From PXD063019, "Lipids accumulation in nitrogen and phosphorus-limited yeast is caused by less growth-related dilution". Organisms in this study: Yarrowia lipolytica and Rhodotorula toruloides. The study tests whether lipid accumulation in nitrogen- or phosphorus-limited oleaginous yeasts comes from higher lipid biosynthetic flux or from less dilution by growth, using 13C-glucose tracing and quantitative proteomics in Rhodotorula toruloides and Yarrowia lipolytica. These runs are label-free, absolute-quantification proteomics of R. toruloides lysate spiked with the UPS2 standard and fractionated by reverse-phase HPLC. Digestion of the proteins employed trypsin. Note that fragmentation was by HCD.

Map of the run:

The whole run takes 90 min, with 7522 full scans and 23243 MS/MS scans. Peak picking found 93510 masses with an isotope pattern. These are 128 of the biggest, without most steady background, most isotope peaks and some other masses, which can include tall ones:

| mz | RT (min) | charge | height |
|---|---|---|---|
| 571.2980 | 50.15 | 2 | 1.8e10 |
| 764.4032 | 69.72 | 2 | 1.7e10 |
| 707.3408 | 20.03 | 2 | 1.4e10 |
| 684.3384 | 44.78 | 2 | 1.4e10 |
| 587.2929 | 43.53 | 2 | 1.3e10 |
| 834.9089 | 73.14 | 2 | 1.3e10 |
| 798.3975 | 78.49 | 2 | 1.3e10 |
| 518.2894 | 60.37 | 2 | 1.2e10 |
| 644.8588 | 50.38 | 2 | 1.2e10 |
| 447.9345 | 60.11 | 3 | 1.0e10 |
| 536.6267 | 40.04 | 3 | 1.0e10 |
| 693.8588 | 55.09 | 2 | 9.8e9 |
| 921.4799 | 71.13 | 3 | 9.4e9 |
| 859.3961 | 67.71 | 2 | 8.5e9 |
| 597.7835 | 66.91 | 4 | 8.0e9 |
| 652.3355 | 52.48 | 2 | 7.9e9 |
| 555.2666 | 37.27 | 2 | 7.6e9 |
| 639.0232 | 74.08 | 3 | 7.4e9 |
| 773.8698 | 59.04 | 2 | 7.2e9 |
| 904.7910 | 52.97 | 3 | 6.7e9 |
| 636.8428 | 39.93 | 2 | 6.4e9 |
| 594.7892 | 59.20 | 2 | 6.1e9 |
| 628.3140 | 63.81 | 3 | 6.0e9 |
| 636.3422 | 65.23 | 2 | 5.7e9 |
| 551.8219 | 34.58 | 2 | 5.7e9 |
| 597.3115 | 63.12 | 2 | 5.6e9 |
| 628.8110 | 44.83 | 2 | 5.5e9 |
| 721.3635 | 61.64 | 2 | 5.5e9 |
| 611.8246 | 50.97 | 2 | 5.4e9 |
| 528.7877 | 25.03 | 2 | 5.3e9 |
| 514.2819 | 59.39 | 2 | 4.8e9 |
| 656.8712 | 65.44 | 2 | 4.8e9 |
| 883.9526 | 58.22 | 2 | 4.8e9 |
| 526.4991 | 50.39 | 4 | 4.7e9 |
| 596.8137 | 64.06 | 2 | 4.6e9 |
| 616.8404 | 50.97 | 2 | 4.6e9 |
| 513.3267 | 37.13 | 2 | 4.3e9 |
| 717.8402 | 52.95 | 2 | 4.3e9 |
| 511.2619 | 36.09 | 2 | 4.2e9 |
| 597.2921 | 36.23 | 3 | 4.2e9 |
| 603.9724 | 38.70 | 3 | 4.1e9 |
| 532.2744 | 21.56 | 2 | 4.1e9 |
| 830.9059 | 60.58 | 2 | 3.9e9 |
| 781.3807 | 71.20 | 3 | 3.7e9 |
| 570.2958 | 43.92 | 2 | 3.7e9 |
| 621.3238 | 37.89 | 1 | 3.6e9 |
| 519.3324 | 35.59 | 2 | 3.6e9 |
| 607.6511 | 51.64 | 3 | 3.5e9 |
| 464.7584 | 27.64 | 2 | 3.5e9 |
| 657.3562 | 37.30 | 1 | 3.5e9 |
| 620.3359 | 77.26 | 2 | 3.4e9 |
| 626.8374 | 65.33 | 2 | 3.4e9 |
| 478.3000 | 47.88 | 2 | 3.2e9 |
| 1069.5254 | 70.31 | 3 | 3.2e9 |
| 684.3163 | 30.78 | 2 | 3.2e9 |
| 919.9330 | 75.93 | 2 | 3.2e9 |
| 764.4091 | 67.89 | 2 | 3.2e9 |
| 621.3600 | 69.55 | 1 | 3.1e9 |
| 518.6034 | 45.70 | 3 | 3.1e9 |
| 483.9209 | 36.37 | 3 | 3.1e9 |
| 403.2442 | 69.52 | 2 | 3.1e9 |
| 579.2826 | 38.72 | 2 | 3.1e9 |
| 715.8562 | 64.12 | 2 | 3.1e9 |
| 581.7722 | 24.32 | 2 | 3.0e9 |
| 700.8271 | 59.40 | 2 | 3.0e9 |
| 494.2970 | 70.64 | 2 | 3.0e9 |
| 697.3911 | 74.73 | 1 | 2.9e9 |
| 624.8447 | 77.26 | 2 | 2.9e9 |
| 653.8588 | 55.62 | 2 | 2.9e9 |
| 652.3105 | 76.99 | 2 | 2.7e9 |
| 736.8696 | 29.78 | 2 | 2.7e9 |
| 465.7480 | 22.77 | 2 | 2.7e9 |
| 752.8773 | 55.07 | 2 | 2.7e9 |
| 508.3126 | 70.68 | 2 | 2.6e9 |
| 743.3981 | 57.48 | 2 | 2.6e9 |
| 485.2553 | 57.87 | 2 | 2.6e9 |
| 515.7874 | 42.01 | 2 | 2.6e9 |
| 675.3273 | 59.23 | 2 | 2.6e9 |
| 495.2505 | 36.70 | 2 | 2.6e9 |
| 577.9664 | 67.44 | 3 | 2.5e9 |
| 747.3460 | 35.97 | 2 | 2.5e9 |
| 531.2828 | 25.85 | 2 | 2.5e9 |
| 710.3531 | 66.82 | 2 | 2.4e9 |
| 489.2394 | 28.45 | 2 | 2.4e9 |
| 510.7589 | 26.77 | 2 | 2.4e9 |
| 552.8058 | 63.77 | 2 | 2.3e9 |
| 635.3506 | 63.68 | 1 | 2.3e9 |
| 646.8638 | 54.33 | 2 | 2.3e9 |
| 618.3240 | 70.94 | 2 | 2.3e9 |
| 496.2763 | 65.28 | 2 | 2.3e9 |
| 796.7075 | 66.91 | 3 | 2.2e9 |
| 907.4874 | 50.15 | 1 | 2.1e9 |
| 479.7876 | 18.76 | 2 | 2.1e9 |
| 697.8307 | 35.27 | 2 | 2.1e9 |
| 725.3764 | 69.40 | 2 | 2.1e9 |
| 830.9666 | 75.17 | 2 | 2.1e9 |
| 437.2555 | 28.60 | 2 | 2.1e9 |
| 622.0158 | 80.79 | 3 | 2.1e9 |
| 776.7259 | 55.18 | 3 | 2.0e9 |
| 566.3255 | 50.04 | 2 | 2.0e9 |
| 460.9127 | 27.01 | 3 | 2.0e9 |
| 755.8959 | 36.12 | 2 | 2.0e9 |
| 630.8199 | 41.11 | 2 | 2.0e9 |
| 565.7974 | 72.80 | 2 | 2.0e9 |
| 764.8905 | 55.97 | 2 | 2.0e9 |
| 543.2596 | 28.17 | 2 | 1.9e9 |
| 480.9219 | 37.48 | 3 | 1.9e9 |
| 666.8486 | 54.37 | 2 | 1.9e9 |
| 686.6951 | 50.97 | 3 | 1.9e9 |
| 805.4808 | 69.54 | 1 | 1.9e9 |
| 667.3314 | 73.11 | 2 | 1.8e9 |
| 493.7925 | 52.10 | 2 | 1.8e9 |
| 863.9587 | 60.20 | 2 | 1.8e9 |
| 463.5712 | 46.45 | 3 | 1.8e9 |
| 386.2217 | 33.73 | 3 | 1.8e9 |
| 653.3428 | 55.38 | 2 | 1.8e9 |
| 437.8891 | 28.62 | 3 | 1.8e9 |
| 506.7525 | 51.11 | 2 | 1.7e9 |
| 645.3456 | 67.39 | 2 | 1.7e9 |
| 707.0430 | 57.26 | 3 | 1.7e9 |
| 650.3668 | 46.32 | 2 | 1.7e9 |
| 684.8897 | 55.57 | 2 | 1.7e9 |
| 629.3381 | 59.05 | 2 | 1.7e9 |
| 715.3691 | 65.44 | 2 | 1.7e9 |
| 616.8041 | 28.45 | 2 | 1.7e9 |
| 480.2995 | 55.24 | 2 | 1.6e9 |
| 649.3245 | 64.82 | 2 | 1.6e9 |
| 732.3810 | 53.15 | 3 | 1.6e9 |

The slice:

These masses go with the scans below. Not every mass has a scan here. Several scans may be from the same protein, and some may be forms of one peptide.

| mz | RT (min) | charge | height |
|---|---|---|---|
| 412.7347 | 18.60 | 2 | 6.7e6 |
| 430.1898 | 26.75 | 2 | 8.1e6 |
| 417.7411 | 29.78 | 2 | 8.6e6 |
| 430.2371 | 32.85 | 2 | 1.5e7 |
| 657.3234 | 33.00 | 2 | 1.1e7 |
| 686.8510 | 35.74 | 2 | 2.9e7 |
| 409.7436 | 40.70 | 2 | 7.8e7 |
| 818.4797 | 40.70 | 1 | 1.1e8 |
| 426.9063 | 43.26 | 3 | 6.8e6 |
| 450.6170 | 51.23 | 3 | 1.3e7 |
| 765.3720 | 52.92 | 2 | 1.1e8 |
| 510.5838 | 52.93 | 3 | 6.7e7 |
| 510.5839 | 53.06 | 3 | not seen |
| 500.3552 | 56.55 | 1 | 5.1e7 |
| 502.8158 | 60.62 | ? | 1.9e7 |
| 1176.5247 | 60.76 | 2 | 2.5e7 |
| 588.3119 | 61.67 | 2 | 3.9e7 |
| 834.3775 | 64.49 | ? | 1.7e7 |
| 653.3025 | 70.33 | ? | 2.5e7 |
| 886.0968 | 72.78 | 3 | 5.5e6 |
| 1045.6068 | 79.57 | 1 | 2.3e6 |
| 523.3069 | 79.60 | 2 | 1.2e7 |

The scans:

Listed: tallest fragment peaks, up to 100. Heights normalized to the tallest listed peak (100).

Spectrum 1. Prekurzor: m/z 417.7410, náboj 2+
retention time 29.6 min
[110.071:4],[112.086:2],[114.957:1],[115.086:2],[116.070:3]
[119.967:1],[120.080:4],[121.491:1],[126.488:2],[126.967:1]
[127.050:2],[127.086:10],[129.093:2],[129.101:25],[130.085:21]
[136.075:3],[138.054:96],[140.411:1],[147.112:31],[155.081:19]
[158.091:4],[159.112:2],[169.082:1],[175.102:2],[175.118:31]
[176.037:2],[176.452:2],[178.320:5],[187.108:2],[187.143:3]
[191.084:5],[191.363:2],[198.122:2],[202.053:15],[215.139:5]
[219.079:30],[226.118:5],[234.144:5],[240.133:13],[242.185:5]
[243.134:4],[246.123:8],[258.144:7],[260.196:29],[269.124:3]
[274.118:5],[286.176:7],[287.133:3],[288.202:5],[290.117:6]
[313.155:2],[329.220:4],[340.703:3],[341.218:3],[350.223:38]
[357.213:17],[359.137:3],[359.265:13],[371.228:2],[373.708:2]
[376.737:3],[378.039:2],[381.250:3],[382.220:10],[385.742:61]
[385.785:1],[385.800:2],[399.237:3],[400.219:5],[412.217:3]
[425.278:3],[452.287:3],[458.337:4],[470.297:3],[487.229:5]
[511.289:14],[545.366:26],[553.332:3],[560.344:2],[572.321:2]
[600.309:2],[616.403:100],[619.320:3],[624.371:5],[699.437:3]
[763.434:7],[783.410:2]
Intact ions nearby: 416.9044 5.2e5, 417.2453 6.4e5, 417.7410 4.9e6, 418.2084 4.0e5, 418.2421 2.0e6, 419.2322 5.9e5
First choice: AM[+15.9949]ASVVLK, probability 99%
Fragment assignments:
y6+ 616.403
p-CH4SO++ 385.742
y7-CH4SO++ 350.223
y1+ 147.112
b2+ 219.079
y2+ 260.196
y5+ 545.366
y1-H2O+ 129.101
y1-NH3+ 130.085
b2-CH4SO+ 155.081
internal ASVV 357.213
b6-CH4SO+ 511.289
y3+ 359.265
internal ASV-H2O 240.133
y7++ 382.220
y7+ 763.434
internal SVV 286.176
internal ASV 258.144
b3+ 290.117
a2+ 191.084
b7-CH4SO+ 624.371
b3-CH4SO+ 226.118
y2-H2O+ 242.185
y4+ 458.337
b5-CH4SO+ 412.217
b4-H2O+ 359.137
y7-CH4SO+ 699.437
y7-NH3++ 373.708

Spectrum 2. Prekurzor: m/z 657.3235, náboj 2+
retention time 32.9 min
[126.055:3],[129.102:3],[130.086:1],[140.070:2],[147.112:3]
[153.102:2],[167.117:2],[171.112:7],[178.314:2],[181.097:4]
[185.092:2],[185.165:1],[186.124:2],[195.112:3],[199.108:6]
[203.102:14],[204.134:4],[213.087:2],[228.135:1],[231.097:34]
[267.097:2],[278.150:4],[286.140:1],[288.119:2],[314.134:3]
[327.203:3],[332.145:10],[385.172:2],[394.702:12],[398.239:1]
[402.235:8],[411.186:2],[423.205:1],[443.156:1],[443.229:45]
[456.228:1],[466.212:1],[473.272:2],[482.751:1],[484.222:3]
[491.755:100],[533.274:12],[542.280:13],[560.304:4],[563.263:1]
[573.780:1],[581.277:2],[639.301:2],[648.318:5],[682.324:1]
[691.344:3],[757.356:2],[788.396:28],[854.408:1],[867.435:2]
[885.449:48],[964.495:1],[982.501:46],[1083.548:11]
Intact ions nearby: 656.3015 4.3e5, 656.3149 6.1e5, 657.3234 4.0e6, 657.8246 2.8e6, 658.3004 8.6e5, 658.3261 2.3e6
First choice: TETPPPMSAPTGK, probability 99%
Fragment assignments:
y10++ 491.755
y9+ 885.449
y10+ 982.501
y9++ 443.229
b2+ 231.097
y8+ 788.396
a2+ 203.102
y11++ 542.280
y11-H2O++ 533.274
y8++ 394.702
y11+ 1083.548
b3+ 332.145
y4+ 402.235
internal TP-CO 171.112
internal TP 199.108
p-H2O++ 648.318
internal TP-H2O 181.097
y6+ 560.304
y2+ 204.134
b3-H2O+ 314.134
internal PPMSA 484.222
internal PP 195.112
y1+ 147.112
y7+ 691.344
y1-H2O+ 129.102
y5+ 473.272
internal PPPMSA 581.277
b2-H2O+ 213.087
y9-H2O+ 867.435
internal PP-CO 167.117
b4-H2O+ 411.186
y2-H2O+ 186.124
y10-H2O++ 482.751
y1-NH3+ 130.086
y10-H2O+ 964.495
internal PPPM 423.205

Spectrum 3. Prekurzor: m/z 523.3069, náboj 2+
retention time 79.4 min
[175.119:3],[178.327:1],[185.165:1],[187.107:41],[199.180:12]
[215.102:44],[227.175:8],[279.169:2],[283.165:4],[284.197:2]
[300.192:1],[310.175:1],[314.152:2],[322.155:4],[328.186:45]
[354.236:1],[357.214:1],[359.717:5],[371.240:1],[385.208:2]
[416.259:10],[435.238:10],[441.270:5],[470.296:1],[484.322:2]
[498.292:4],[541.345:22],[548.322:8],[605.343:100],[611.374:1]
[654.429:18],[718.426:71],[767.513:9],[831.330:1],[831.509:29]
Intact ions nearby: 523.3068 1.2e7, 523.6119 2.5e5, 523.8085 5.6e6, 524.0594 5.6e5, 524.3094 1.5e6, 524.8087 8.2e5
First choice: DVILGLLM[+15.9949]R, probability 99%
Fragment assignments:
y5+ 605.343
y6+ 718.426
b3+ 328.186
b2+ 215.102
a2+ 187.107
y7+ 831.509
y5-CH4SO+ 541.345
y6-CH4SO+ 654.429
internal IL-CO 199.180
y3+ 435.238
y7++ 416.259
y7-CH4SO+ 767.513
internal IL 227.175
y4+ 548.322
y6++ 359.717
b4+ 441.270
y2+ 322.155
b5+ 498.292
y1+ 175.119
y4-CH4SO+ 484.322
internal ILG 284.197
b6+ 611.374
y3-CH4SO+ 371.240
a5+ 470.296
b3-H2O+ 310.175
a3+ 300.192

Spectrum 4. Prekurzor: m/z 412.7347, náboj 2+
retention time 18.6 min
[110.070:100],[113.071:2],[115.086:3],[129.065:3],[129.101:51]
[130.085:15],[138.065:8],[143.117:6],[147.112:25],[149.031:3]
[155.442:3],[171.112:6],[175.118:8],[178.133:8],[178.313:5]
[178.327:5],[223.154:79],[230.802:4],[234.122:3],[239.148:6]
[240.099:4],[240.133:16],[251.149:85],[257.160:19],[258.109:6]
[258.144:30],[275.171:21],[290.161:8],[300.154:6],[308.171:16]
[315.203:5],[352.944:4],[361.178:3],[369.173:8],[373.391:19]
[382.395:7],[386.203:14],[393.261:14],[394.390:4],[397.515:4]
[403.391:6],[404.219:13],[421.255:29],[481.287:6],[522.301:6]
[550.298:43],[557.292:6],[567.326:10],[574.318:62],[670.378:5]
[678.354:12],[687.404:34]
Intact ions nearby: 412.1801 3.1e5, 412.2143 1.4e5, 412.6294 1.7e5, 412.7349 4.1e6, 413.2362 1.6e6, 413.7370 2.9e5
First choice: HLGIEQK, probability 99%
Fragment assignments:
imm. H 110.070
b2+ 251.149
a2+ 223.154
y5+ 574.318
y1-H2O+ 129.101
b5+ 550.298
y6+ 687.404
y2-NH3+ 258.144
b4+ 421.255
y1+ 147.112
y2+ 275.171
y2-H2O+ 257.160
b3+ 308.171
y1-NH3+ 130.085
a4+ 393.261
y3-H2O+ 386.203
b6+ 678.354
b3-H2O+ 290.161
y5-NH3+ 557.292
a5+ 522.301
internal LG-CO 143.117
internal GIE 300.154
internal LG 171.112
internal EQ 258.109
y6-NH3+ 670.378
internal EQ-H2O 240.099

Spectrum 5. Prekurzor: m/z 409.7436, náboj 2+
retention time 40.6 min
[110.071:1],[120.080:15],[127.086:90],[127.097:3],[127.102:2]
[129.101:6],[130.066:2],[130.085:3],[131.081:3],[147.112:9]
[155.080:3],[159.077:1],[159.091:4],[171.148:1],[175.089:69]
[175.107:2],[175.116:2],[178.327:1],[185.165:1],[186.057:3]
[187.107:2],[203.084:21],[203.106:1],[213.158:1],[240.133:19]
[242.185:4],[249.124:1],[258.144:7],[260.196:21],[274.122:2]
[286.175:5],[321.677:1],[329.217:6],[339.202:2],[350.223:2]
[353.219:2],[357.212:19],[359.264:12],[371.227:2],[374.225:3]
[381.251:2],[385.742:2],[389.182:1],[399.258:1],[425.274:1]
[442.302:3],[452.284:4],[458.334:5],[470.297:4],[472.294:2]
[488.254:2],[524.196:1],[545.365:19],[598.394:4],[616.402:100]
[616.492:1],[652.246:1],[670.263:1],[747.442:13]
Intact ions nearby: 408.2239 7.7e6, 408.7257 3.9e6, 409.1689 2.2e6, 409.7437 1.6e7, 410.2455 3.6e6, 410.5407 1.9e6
Against scan 1, the neutral mass is about 15.99 Da lighter. Recurring here: scan 1's y1+, y2+, y3+, y4+, y5+ and y6+. Moved by the same mass, divided by the ion's charge: that scan's b2+ to 203.084, b3+ to 274.122, y7+ to 747.442, y7++ to 374.225.
First choice: AMASVVLK, probability 99%
Fragment assignments:
y6+ 616.402
a2+ 175.089
y2+ 260.196
b2+ 203.084
internal ASVV 357.212
internal ASV-H2O 240.133
y5+ 545.365
y7+ 747.442
y3+ 359.264
y1+ 147.112
internal ASV 258.144
y1-H2O+ 129.101
internal SVV 286.175
y4+ 458.334
y2-H2O+ 242.185
y6-H2O+ 598.394
y1-NH3+ 130.085
y7++ 374.225
internal AS-CO 131.081
internal SV 187.107
b3+ 274.122
internal AS 159.077
internal VL-CO 185.165
internal VL 213.158
internal MASV 389.182
internal SVVL 399.258

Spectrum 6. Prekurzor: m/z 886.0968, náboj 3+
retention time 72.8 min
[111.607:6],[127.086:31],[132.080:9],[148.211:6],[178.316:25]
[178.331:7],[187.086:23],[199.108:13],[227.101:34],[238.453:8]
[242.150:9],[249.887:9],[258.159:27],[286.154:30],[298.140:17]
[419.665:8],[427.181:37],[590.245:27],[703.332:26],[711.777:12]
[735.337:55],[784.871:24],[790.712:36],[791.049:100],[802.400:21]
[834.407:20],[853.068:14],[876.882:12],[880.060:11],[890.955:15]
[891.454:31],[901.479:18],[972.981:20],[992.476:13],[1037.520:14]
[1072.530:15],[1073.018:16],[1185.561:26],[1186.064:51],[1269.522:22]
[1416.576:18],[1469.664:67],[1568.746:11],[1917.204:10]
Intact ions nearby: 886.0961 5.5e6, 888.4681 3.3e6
First choice: VWPEAEYIVVPDAGHSAMEQGIEK selected as M+1, probability 90%
Fragment assignments:
y22+++ isotope 791.049
y14+ 1469.664
y14++ 735.337
y22++ isotope 1186.064
internal PEAE 427.181
y22+++ 790.712
y17++ isotope 891.454
b2+ 286.154
internal PEAEY 590.245
a2+ 258.159
internal PEAEYI 703.332
y22++ 1185.561
y15++ 784.871
y7+ 834.407
internal PEA 298.140
y20++ 1072.530
y17++ 890.955
y9+ 992.476
y15+ 1568.746

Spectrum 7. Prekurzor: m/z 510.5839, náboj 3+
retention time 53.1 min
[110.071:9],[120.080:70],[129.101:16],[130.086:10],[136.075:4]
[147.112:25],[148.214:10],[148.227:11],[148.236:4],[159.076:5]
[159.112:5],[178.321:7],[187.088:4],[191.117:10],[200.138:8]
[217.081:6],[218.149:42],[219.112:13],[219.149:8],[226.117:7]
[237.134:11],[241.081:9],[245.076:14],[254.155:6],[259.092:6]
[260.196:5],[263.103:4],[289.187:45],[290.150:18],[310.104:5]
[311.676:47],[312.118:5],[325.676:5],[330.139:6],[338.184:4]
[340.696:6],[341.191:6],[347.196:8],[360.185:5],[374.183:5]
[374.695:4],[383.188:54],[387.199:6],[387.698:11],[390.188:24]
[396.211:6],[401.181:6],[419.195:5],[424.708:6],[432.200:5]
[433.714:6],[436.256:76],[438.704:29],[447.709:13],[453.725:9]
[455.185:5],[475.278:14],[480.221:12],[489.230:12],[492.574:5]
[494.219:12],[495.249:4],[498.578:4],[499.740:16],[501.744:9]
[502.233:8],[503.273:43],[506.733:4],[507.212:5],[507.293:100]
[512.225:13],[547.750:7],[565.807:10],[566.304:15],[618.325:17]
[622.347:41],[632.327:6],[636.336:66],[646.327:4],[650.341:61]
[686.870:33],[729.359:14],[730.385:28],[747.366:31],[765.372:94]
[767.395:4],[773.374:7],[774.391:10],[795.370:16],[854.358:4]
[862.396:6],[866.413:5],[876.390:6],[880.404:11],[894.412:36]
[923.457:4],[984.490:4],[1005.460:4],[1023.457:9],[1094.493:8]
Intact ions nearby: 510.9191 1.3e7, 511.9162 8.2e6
First choice: VHH[+15.9949]LFDEEAFAAK, probability 85%; or VH[+15.9949]HLFDEEAFAAK, probability 5%
Localization is not certain.
Fragment assignments, taking the likeliest candidate:
y5+ 507.293
b6+ 765.372
y4+ 436.256
imm. F 120.080
y6+ 636.336
b5+ 650.341
b6++ 383.188
y3+ 289.187
b4+ 503.273
y2+ 218.149
a5+ 622.347
b7+ 894.412
b6-H2O+ 747.366
b7-H2O++ 438.704
y1+ 147.112
b3+ 390.188
internal AFA 290.150
y6-H2O+ 618.325
y1-H2O+ 129.101
a4+ 475.278
internal DE 245.076
internal AF 219.112
b7++ 447.709
b8++ 512.225
b2+ 237.134
y8+ 880.404
internal AF-CO 191.117
y1-NH3+ 130.086
imm. H 110.071
b8+ 1023.457
internal EE-H2O 241.081
y2-H2O+ 200.138
b9+ 1094.493
b9++ 547.750
internal DE-CO 217.081
y8-H2O+ 862.396
internal EE 259.092
b5-H2O+ 632.327
a7+ 866.413
b6-H2O++ 374.183
b5++ 325.676
internal EAFA 419.195
internal FD 263.103

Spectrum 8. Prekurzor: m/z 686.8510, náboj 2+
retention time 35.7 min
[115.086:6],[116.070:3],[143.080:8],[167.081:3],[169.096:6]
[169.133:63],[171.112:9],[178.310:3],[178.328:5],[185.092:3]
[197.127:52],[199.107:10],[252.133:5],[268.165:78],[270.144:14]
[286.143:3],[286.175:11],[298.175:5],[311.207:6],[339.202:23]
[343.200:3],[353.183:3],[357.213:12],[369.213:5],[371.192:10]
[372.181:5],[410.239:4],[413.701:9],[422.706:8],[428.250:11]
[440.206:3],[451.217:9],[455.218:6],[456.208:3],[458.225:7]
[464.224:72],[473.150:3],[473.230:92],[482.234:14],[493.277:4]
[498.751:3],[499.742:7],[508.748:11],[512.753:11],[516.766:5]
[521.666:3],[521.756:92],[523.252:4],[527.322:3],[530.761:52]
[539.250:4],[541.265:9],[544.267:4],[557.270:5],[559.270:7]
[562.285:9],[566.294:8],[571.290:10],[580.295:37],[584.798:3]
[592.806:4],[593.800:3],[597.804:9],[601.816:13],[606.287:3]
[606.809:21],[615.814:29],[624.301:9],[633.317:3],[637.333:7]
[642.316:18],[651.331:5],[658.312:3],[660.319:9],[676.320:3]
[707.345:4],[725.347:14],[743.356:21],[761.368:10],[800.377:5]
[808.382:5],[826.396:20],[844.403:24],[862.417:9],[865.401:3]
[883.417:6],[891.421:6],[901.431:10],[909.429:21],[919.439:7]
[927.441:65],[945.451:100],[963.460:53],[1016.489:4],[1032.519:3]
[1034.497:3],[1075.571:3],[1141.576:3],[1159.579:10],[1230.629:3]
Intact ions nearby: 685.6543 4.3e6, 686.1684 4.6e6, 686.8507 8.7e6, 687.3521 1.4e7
First choice: no reliable match

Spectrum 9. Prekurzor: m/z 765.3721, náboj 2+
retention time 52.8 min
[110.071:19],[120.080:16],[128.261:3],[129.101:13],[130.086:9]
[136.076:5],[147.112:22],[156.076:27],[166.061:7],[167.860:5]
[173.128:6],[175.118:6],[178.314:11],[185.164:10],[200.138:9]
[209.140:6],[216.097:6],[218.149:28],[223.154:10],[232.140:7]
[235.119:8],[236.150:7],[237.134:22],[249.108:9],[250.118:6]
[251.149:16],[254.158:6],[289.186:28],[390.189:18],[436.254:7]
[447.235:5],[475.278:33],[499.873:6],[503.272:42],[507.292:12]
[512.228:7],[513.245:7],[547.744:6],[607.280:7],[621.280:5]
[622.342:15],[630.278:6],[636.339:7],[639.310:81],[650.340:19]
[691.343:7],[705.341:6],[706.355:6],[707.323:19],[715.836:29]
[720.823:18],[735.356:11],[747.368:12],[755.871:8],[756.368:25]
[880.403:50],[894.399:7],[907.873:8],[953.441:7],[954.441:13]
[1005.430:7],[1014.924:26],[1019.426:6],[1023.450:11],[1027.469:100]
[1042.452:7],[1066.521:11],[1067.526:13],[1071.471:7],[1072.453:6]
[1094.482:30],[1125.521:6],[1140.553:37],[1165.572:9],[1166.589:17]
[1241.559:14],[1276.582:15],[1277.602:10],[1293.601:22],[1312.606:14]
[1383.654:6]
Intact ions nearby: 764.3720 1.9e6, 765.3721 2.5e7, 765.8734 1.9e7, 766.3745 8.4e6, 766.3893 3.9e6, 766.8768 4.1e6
The same neutral mass as scan 7, at another charge and at about the same time. Recurring here: that scan's b9++, y1+, y2+, y3+, y4+, y5+, y6+ and y8+.
First choice: VHH[+15.9949]LFDEEAFAAK, probability 55%; or VH[+15.9949]HLFDEEAFAAK, probability 20%; or another sequence or form, probability 25%
Localization is not certain.
Fragment assignments, taking the likeliest candidate:
y9+ 1027.469
y8+ 880.403
b4+ 503.272
y10+ 1140.553
a4+ 475.278
b9+ 1094.482
y12++ 715.836
y2+ 218.149
y3+ 289.186
p-H2O++ 756.368
b2+ 237.134
y11+ 1293.601
y1+ 147.112
b5+ 650.340
imm. H 110.071
y12-NH3++ 707.323
b3+ 390.189
imm. F 120.080
a5+ 622.342
y11-NH3+ 1276.582
b10+ 1241.559
y1-H2O+ 129.101
y5+ 507.292
b8+ 1023.450
y1-NH3+ 130.086
y2-H2O+ 200.138
b8++ 512.228
b8-H2O+ 1005.430
b7+ 894.399
y6+ 636.339
y4+ 436.254
a2+ 209.140
b9++ 547.744
b10++ 621.280

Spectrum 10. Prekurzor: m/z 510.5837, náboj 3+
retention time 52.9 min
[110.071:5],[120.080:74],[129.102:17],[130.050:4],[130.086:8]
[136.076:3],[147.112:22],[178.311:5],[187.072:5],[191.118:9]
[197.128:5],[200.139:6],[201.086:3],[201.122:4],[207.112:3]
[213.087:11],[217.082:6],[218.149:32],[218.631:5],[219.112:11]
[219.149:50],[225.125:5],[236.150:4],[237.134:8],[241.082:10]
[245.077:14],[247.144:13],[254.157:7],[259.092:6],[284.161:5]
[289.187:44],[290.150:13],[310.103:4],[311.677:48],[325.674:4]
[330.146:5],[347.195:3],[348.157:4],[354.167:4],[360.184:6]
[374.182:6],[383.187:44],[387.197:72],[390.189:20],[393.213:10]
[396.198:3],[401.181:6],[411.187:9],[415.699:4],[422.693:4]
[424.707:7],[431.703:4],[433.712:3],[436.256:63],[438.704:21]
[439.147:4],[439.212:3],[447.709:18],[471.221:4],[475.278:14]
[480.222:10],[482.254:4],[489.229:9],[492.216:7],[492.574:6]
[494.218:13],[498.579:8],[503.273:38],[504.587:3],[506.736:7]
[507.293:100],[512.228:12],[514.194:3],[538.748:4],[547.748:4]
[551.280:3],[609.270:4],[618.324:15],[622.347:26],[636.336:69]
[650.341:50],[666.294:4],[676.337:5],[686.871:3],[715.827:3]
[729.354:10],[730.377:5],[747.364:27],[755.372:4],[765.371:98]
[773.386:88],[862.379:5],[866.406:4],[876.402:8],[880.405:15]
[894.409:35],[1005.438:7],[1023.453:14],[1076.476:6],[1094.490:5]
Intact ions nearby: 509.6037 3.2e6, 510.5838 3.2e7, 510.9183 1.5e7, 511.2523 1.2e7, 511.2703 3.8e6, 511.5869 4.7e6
Same precursor as scan 7 and at about the same time. Shared peaks include scan 7's b9++, y1+, y2+, y3+, y4+, y5+, y6+ and y8+.
First choice: VHH[+15.9949]LFDEEAFAAK, probability 85%; or another sequence or form, probability 15%
Fragment assignments:
y5+ 507.293
b6+ 765.371
imm. F 120.080
y6+ 636.336
y4+ 436.256
b5+ 650.341
y3+ 289.187
b6++ 383.187
b4+ 503.273
b7+ 894.409
y2+ 218.149
a5+ 622.347
y1+ 147.112
b7-H2O++ 438.704
b3+ 390.189
b7++ 447.709
y1-H2O+ 129.102
y6-H2O+ 618.324
y8+ 880.405
a4+ 475.278
internal DE 245.077
b8+ 1023.453
internal AFA 290.150
b8++ 512.228
internal AF 219.112
internal EE-H2O 241.082
internal AF-CO 191.118
y1-NH3+ 130.086
b7-H2O+ 876.402
b2+ 237.134
b8-H2O+ 1005.438
b6-H2O++ 374.182
y2-H2O+ 200.139
internal DE-CO 217.082
b9-H2O+ 1076.476
internal EE 259.092
internal EAF-H2O 330.146
imm. H 110.071
b9+ 1094.490
y4++ 218.631
b9++ 547.748
b9-H2O++ 538.748
y2-NH3+ 201.122
y8-H2O++ 431.703
b5++ 325.674
internal EAF 348.157
internal EA 201.086

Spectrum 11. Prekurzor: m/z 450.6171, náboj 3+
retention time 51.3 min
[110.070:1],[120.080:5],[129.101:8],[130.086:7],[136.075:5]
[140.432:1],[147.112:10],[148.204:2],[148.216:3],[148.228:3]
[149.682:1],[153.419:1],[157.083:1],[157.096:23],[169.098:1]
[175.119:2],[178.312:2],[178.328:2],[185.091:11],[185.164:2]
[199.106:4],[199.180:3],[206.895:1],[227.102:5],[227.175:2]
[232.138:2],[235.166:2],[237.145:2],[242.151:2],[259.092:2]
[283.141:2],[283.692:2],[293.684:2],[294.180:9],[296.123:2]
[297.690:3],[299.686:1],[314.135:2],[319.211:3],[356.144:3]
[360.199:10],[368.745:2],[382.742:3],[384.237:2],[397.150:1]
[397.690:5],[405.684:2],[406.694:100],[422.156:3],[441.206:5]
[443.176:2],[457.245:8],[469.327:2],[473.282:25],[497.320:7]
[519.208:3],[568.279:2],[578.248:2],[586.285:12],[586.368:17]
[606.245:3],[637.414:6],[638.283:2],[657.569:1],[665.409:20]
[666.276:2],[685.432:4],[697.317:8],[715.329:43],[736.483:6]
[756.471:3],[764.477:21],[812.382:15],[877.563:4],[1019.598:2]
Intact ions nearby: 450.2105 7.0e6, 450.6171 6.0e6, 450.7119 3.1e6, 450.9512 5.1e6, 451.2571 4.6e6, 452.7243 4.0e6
First choice: IRNIPAVIIQGR, probability 99%
Fragment assignments:
y4+ 473.282
b7+ 764.477
b6+ 665.409
y5+ 586.368
y3+ 360.199
b4+ 497.320
a6+ 637.414
a7+ 736.483
y6+ 685.432
b8+ 877.563
y7+ 756.471
b7++ 382.742
b5++ 297.690
y1+ 175.119
y4++ 237.145
b3+ 384.237
y2+ 232.138
y5++ 293.684
a4+ 469.327

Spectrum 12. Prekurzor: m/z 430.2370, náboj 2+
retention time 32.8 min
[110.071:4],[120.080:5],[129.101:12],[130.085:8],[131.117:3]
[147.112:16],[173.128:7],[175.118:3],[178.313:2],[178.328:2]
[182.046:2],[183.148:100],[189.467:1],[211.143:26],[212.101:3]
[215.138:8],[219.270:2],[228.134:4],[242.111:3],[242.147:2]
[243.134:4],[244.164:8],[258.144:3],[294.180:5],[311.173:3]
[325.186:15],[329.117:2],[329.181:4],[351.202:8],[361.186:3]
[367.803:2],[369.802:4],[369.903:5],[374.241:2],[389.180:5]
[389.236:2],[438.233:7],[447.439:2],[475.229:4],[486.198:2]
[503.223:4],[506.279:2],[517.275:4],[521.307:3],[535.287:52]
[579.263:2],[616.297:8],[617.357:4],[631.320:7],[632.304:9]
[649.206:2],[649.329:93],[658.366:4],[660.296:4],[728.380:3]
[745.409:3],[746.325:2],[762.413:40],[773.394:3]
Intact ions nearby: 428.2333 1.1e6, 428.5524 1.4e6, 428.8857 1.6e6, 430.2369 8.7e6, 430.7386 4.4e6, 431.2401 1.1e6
First choice: PINPSGFK, probability 99%
Fragment assignments:
a2+ 183.148
y6+ 649.329
y5+ 535.287
y7+ 762.413
b2+ 211.143
y1+ 147.112
b3+ 325.186
y1-H2O+ 129.101
y6-NH3+ 632.304
y3+ 351.202
y1-NH3+ 130.085
y6-H2O+ 631.320
y4+ 438.233
imm. F 120.080
internal PSGF 389.180
y2+ 294.180
internal IN 228.134
y5-H2O+ 517.275
internal NP 212.101
internal PSG 242.111

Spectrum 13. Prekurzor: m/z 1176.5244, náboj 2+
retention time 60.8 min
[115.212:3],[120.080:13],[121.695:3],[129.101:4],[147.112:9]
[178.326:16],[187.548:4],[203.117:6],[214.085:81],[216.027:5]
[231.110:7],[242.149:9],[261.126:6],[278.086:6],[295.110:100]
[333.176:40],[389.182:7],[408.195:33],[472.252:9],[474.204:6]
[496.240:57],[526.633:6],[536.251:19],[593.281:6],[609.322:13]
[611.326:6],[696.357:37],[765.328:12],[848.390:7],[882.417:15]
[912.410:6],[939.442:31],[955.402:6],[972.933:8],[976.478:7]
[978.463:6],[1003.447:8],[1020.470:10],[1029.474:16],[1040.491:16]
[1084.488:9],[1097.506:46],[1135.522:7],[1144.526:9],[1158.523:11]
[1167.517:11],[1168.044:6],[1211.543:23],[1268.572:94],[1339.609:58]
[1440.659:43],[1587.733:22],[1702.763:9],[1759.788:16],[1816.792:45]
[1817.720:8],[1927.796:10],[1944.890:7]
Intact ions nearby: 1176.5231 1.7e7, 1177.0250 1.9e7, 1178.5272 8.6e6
First choice: FM[+15.9949]IQGGDFTAGNGTGGESIYGEK, probability 99%
Fragment assignments:
b2+ 295.110
y13+ 1268.572
y14+ 1339.609
y4+ 496.240
y11+ 1097.506
y19+ 1816.792
y15+ 1440.659
y3+ 333.176
y6+ 696.357
b3+ 408.195
y9+ 939.442
y12+ 1211.543
y16+ 1587.733
b4+ 536.251
y10+ 1040.491
y21++ 1029.474
y18+ 1759.788
y8+ 882.417
imm. F 120.080
y5+ 609.322
b7+ 765.328
p-H2O++ 1167.517
y21-H2O++ 1020.470
y20-NH3+ 1927.796
b10+ 1084.488
p-CH4SO++ 1144.526
internal IQ 242.149
y17+ 1702.763
b4-CH4SO+ 472.252
y1+ 147.112
y20++ 972.933
y20+ 1944.890
b8-CH4SO+ 848.390
b5+ 593.281
b8+ 912.410
internal M[+15.9949]I 261.126
y1-H2O+ 129.101

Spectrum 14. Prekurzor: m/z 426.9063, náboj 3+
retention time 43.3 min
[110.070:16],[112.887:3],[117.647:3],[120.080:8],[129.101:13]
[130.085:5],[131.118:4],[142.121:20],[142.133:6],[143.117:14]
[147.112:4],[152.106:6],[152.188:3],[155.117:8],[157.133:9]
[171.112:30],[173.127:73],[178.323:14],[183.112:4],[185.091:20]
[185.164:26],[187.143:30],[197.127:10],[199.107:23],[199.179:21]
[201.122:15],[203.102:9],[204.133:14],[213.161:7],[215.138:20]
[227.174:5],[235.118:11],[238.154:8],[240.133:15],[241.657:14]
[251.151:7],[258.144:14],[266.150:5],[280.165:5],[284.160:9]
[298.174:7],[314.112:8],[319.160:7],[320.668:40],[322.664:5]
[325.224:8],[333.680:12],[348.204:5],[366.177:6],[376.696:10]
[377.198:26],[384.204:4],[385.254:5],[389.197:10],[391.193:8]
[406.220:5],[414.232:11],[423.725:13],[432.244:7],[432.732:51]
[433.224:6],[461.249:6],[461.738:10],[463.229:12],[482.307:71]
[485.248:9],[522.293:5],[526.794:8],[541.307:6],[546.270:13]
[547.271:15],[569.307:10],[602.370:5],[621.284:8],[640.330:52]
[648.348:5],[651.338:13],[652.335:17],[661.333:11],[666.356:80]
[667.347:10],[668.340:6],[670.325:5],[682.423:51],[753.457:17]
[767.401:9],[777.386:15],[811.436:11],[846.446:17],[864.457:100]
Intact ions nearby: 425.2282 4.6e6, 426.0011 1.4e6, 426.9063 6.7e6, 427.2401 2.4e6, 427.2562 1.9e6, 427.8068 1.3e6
First choice: ITTVPTPHLDGK, probability 99%
Fragment assignments:
y8+ 864.457
y6+ 666.356
y8++ 432.732
a2+ 187.143
b2+ 215.138
y8-H2O+ 846.446
imm. H 110.070
y2+ 204.133
y8-H2O++ 423.725
y1-H2O+ 129.101
internal PHLD 463.229
y6++ 333.680
internal PTPHLD 661.333
y4-H2O+ 414.232
y5+ 569.307
b2-H2O+ 197.127
y7+ 767.401
y4+ 432.244
b3-H2O+ 298.174
y3+ 319.160
internal HLD 366.177
y1-NH3+ 130.085
internal PHL 348.204
y6-H2O+ 648.348
y7++ 384.204
y1+ 147.112

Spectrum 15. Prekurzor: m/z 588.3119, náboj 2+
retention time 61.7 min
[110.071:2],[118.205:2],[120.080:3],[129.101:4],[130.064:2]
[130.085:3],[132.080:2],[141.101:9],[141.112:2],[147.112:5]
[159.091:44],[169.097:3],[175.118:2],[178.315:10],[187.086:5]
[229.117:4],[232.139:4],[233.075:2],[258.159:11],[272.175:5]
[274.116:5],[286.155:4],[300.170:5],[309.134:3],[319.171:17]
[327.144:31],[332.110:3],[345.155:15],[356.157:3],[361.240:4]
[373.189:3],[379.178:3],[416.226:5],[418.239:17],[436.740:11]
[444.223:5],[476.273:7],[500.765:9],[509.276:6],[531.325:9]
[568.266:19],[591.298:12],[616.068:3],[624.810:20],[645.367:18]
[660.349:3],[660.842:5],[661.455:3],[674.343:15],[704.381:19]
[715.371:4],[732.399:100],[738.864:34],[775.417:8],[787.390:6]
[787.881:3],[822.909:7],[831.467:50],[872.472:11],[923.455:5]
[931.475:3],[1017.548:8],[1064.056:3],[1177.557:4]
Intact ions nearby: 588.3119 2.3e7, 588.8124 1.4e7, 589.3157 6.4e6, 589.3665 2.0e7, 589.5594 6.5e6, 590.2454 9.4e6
First choice: ASWVSNLVSGR, probability 99%
Fragment assignments:
y7+ 732.399
y8+ 831.467
imm. W 159.091
b3-H2O+ 327.144
y6+ 645.367
y3+ 319.171
y4+ 418.239
b3+ 345.155
internal WV-CO 258.159
y9-NH3++ 500.765
y5+ 531.325
y9+ 1017.548
y9++ 509.276
internal SW 274.116
b4+ 444.223
a4+ 416.226
y7-NH3+ 715.371
y2+ 232.139
internal WV 286.155
y1+ 175.118

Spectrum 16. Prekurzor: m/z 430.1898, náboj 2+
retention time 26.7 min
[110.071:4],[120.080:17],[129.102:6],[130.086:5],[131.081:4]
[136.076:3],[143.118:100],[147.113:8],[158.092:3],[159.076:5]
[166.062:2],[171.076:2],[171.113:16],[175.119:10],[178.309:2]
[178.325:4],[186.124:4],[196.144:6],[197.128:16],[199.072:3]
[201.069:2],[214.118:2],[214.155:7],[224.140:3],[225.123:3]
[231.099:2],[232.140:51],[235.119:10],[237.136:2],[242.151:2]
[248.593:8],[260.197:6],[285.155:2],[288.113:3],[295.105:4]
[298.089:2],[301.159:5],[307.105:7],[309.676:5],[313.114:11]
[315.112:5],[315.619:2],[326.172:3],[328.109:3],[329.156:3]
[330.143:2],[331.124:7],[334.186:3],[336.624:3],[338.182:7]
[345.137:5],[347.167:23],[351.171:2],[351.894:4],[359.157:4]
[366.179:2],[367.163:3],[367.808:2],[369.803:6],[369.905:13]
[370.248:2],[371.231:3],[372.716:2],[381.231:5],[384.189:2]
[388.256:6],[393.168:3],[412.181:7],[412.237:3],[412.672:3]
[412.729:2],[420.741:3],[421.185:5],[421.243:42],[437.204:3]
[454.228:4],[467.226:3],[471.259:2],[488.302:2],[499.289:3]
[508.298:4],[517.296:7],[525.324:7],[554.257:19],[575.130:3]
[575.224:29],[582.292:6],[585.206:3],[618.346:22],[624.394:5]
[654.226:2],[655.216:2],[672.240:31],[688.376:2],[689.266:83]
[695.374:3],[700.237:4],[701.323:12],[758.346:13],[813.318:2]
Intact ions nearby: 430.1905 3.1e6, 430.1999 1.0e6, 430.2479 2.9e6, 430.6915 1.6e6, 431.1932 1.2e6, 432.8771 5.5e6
First choice: GLNC[+125.0477]DGR, probability 95%
Fragment assignments:
a2+ 143.118
y5+ 689.266
y2+ 232.140
y5-NH3+ 672.240
y4+ 575.224
y3+ 347.167
b2+ 171.113
y1+ 175.119
y5++ 345.137
p-H2O++ 421.185
y1-NH3+ 158.092
y4++ 288.113
y3-H2O+ 329.156
y6-NH3++ 393.168
y5-NH3++ 336.624
y3-NH3+ 330.143
b3+ 285.155

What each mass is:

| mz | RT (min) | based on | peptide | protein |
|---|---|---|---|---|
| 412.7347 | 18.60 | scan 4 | HLGIEQK | Proline iminopeptidase (A0A2T0AIR6) |
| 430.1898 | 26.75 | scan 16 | GLNC[+125.0477]DGR | Adenylosuccinate synthetase (A0A2T0AFH0) |
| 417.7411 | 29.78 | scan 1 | AM[+15.9949]ASVVLK | peptidylprolyl isomerase (A0A0K3C6W1) |
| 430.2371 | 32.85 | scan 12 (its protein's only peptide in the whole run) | PINPSGFK | Dolichol-phosphate mannosyltransferase subunit 1 (A0A0K3CBU1) (rests on one peptide) |
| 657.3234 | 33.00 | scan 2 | TETPPPMSAPTGK | Proteophosphoglycan 5 (A0A0K3C7X3) |
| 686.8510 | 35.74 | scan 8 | no label | - |
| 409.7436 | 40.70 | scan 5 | AMASVVLK | peptidylprolyl isomerase (A0A0K3C6W1) |
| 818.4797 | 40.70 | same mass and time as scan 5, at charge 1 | AMASVVLK | peptidylprolyl isomerase (A0A0K3C6W1) |
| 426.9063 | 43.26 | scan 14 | ITTVPTPHLDGK | peptidylprolyl isomerase (A0A0K3C6W1) |
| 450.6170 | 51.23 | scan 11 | IRNIPAVIIQGR | Proline iminopeptidase (A0A2T0AIR6) |
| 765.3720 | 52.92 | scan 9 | VHH[+15.9949]LFDEEAFAAK (uncertain) | Adenylosuccinate synthetase (A0A2T0AFH0), if the peptide is right |
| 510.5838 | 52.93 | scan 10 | VHH[+15.9949]LFDEEAFAAK | Adenylosuccinate synthetase (A0A2T0AFH0) |
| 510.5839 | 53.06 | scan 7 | VHH[+15.9949]LFDEEAFAAK (site uncertain) | Adenylosuccinate synthetase (A0A2T0AFH0) |
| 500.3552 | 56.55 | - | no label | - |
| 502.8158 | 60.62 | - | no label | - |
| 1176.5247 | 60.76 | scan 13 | FM[+15.9949]IQGGDFTAGNGTGGESIYGEK | peptidylprolyl isomerase (A0A0K3C6W1) |
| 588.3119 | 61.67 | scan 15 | ASWVSNLVSGR | Proteophosphoglycan 5 (A0A0K3C7X3) |
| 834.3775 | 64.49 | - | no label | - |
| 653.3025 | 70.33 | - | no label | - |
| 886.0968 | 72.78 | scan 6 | VWPEAEYIVVPDAGHSAMEQGIEK selected as M+1 | Proline iminopeptidase (A0A2T0AIR6) |
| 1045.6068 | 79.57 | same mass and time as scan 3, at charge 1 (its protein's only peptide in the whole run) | DVILGLLM[+15.9949]R | Putative chloride channel protein k (A0A0K3CL26) (rests on one peptide) |
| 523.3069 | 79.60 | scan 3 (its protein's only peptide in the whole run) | DVILGLLM[+15.9949]R | Putative chloride channel protein k (A0A0K3CL26) (rests on one peptide) |

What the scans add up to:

- Scans 1, 5, 13 and 14: 3 peptides of peptidylprolyl isomerase (FGENESH: predicted gene_1.61, A0A0K3C6W1). These scans cover residues 67-89, 121-132 and 318-325 of its 374 residues.
- Scans 2 and 15: 2 peptides of Proteophosphoglycan 5 (FGENESH: predicted gene_3.106, A0A0K3C7X3). These scans cover residues 793-805 and 827-837 of its 1156 residues.
- Scans 4, 6 and 11: 3 peptides of Proline iminopeptidase (AAT19DRAFT_8952, A0A2T0AIR6). These scans cover residues 126-132, 284-295 and 311-334 of its 347 residues.
- Scans 7, 10 and 16: 2 peptides of Adenylosuccinate synthetase (AAT19DRAFT_12170, A0A2T0AFH0). These scans cover residues 101-107 and 159-171 of its 435 residues. Scan 9 may belong here too.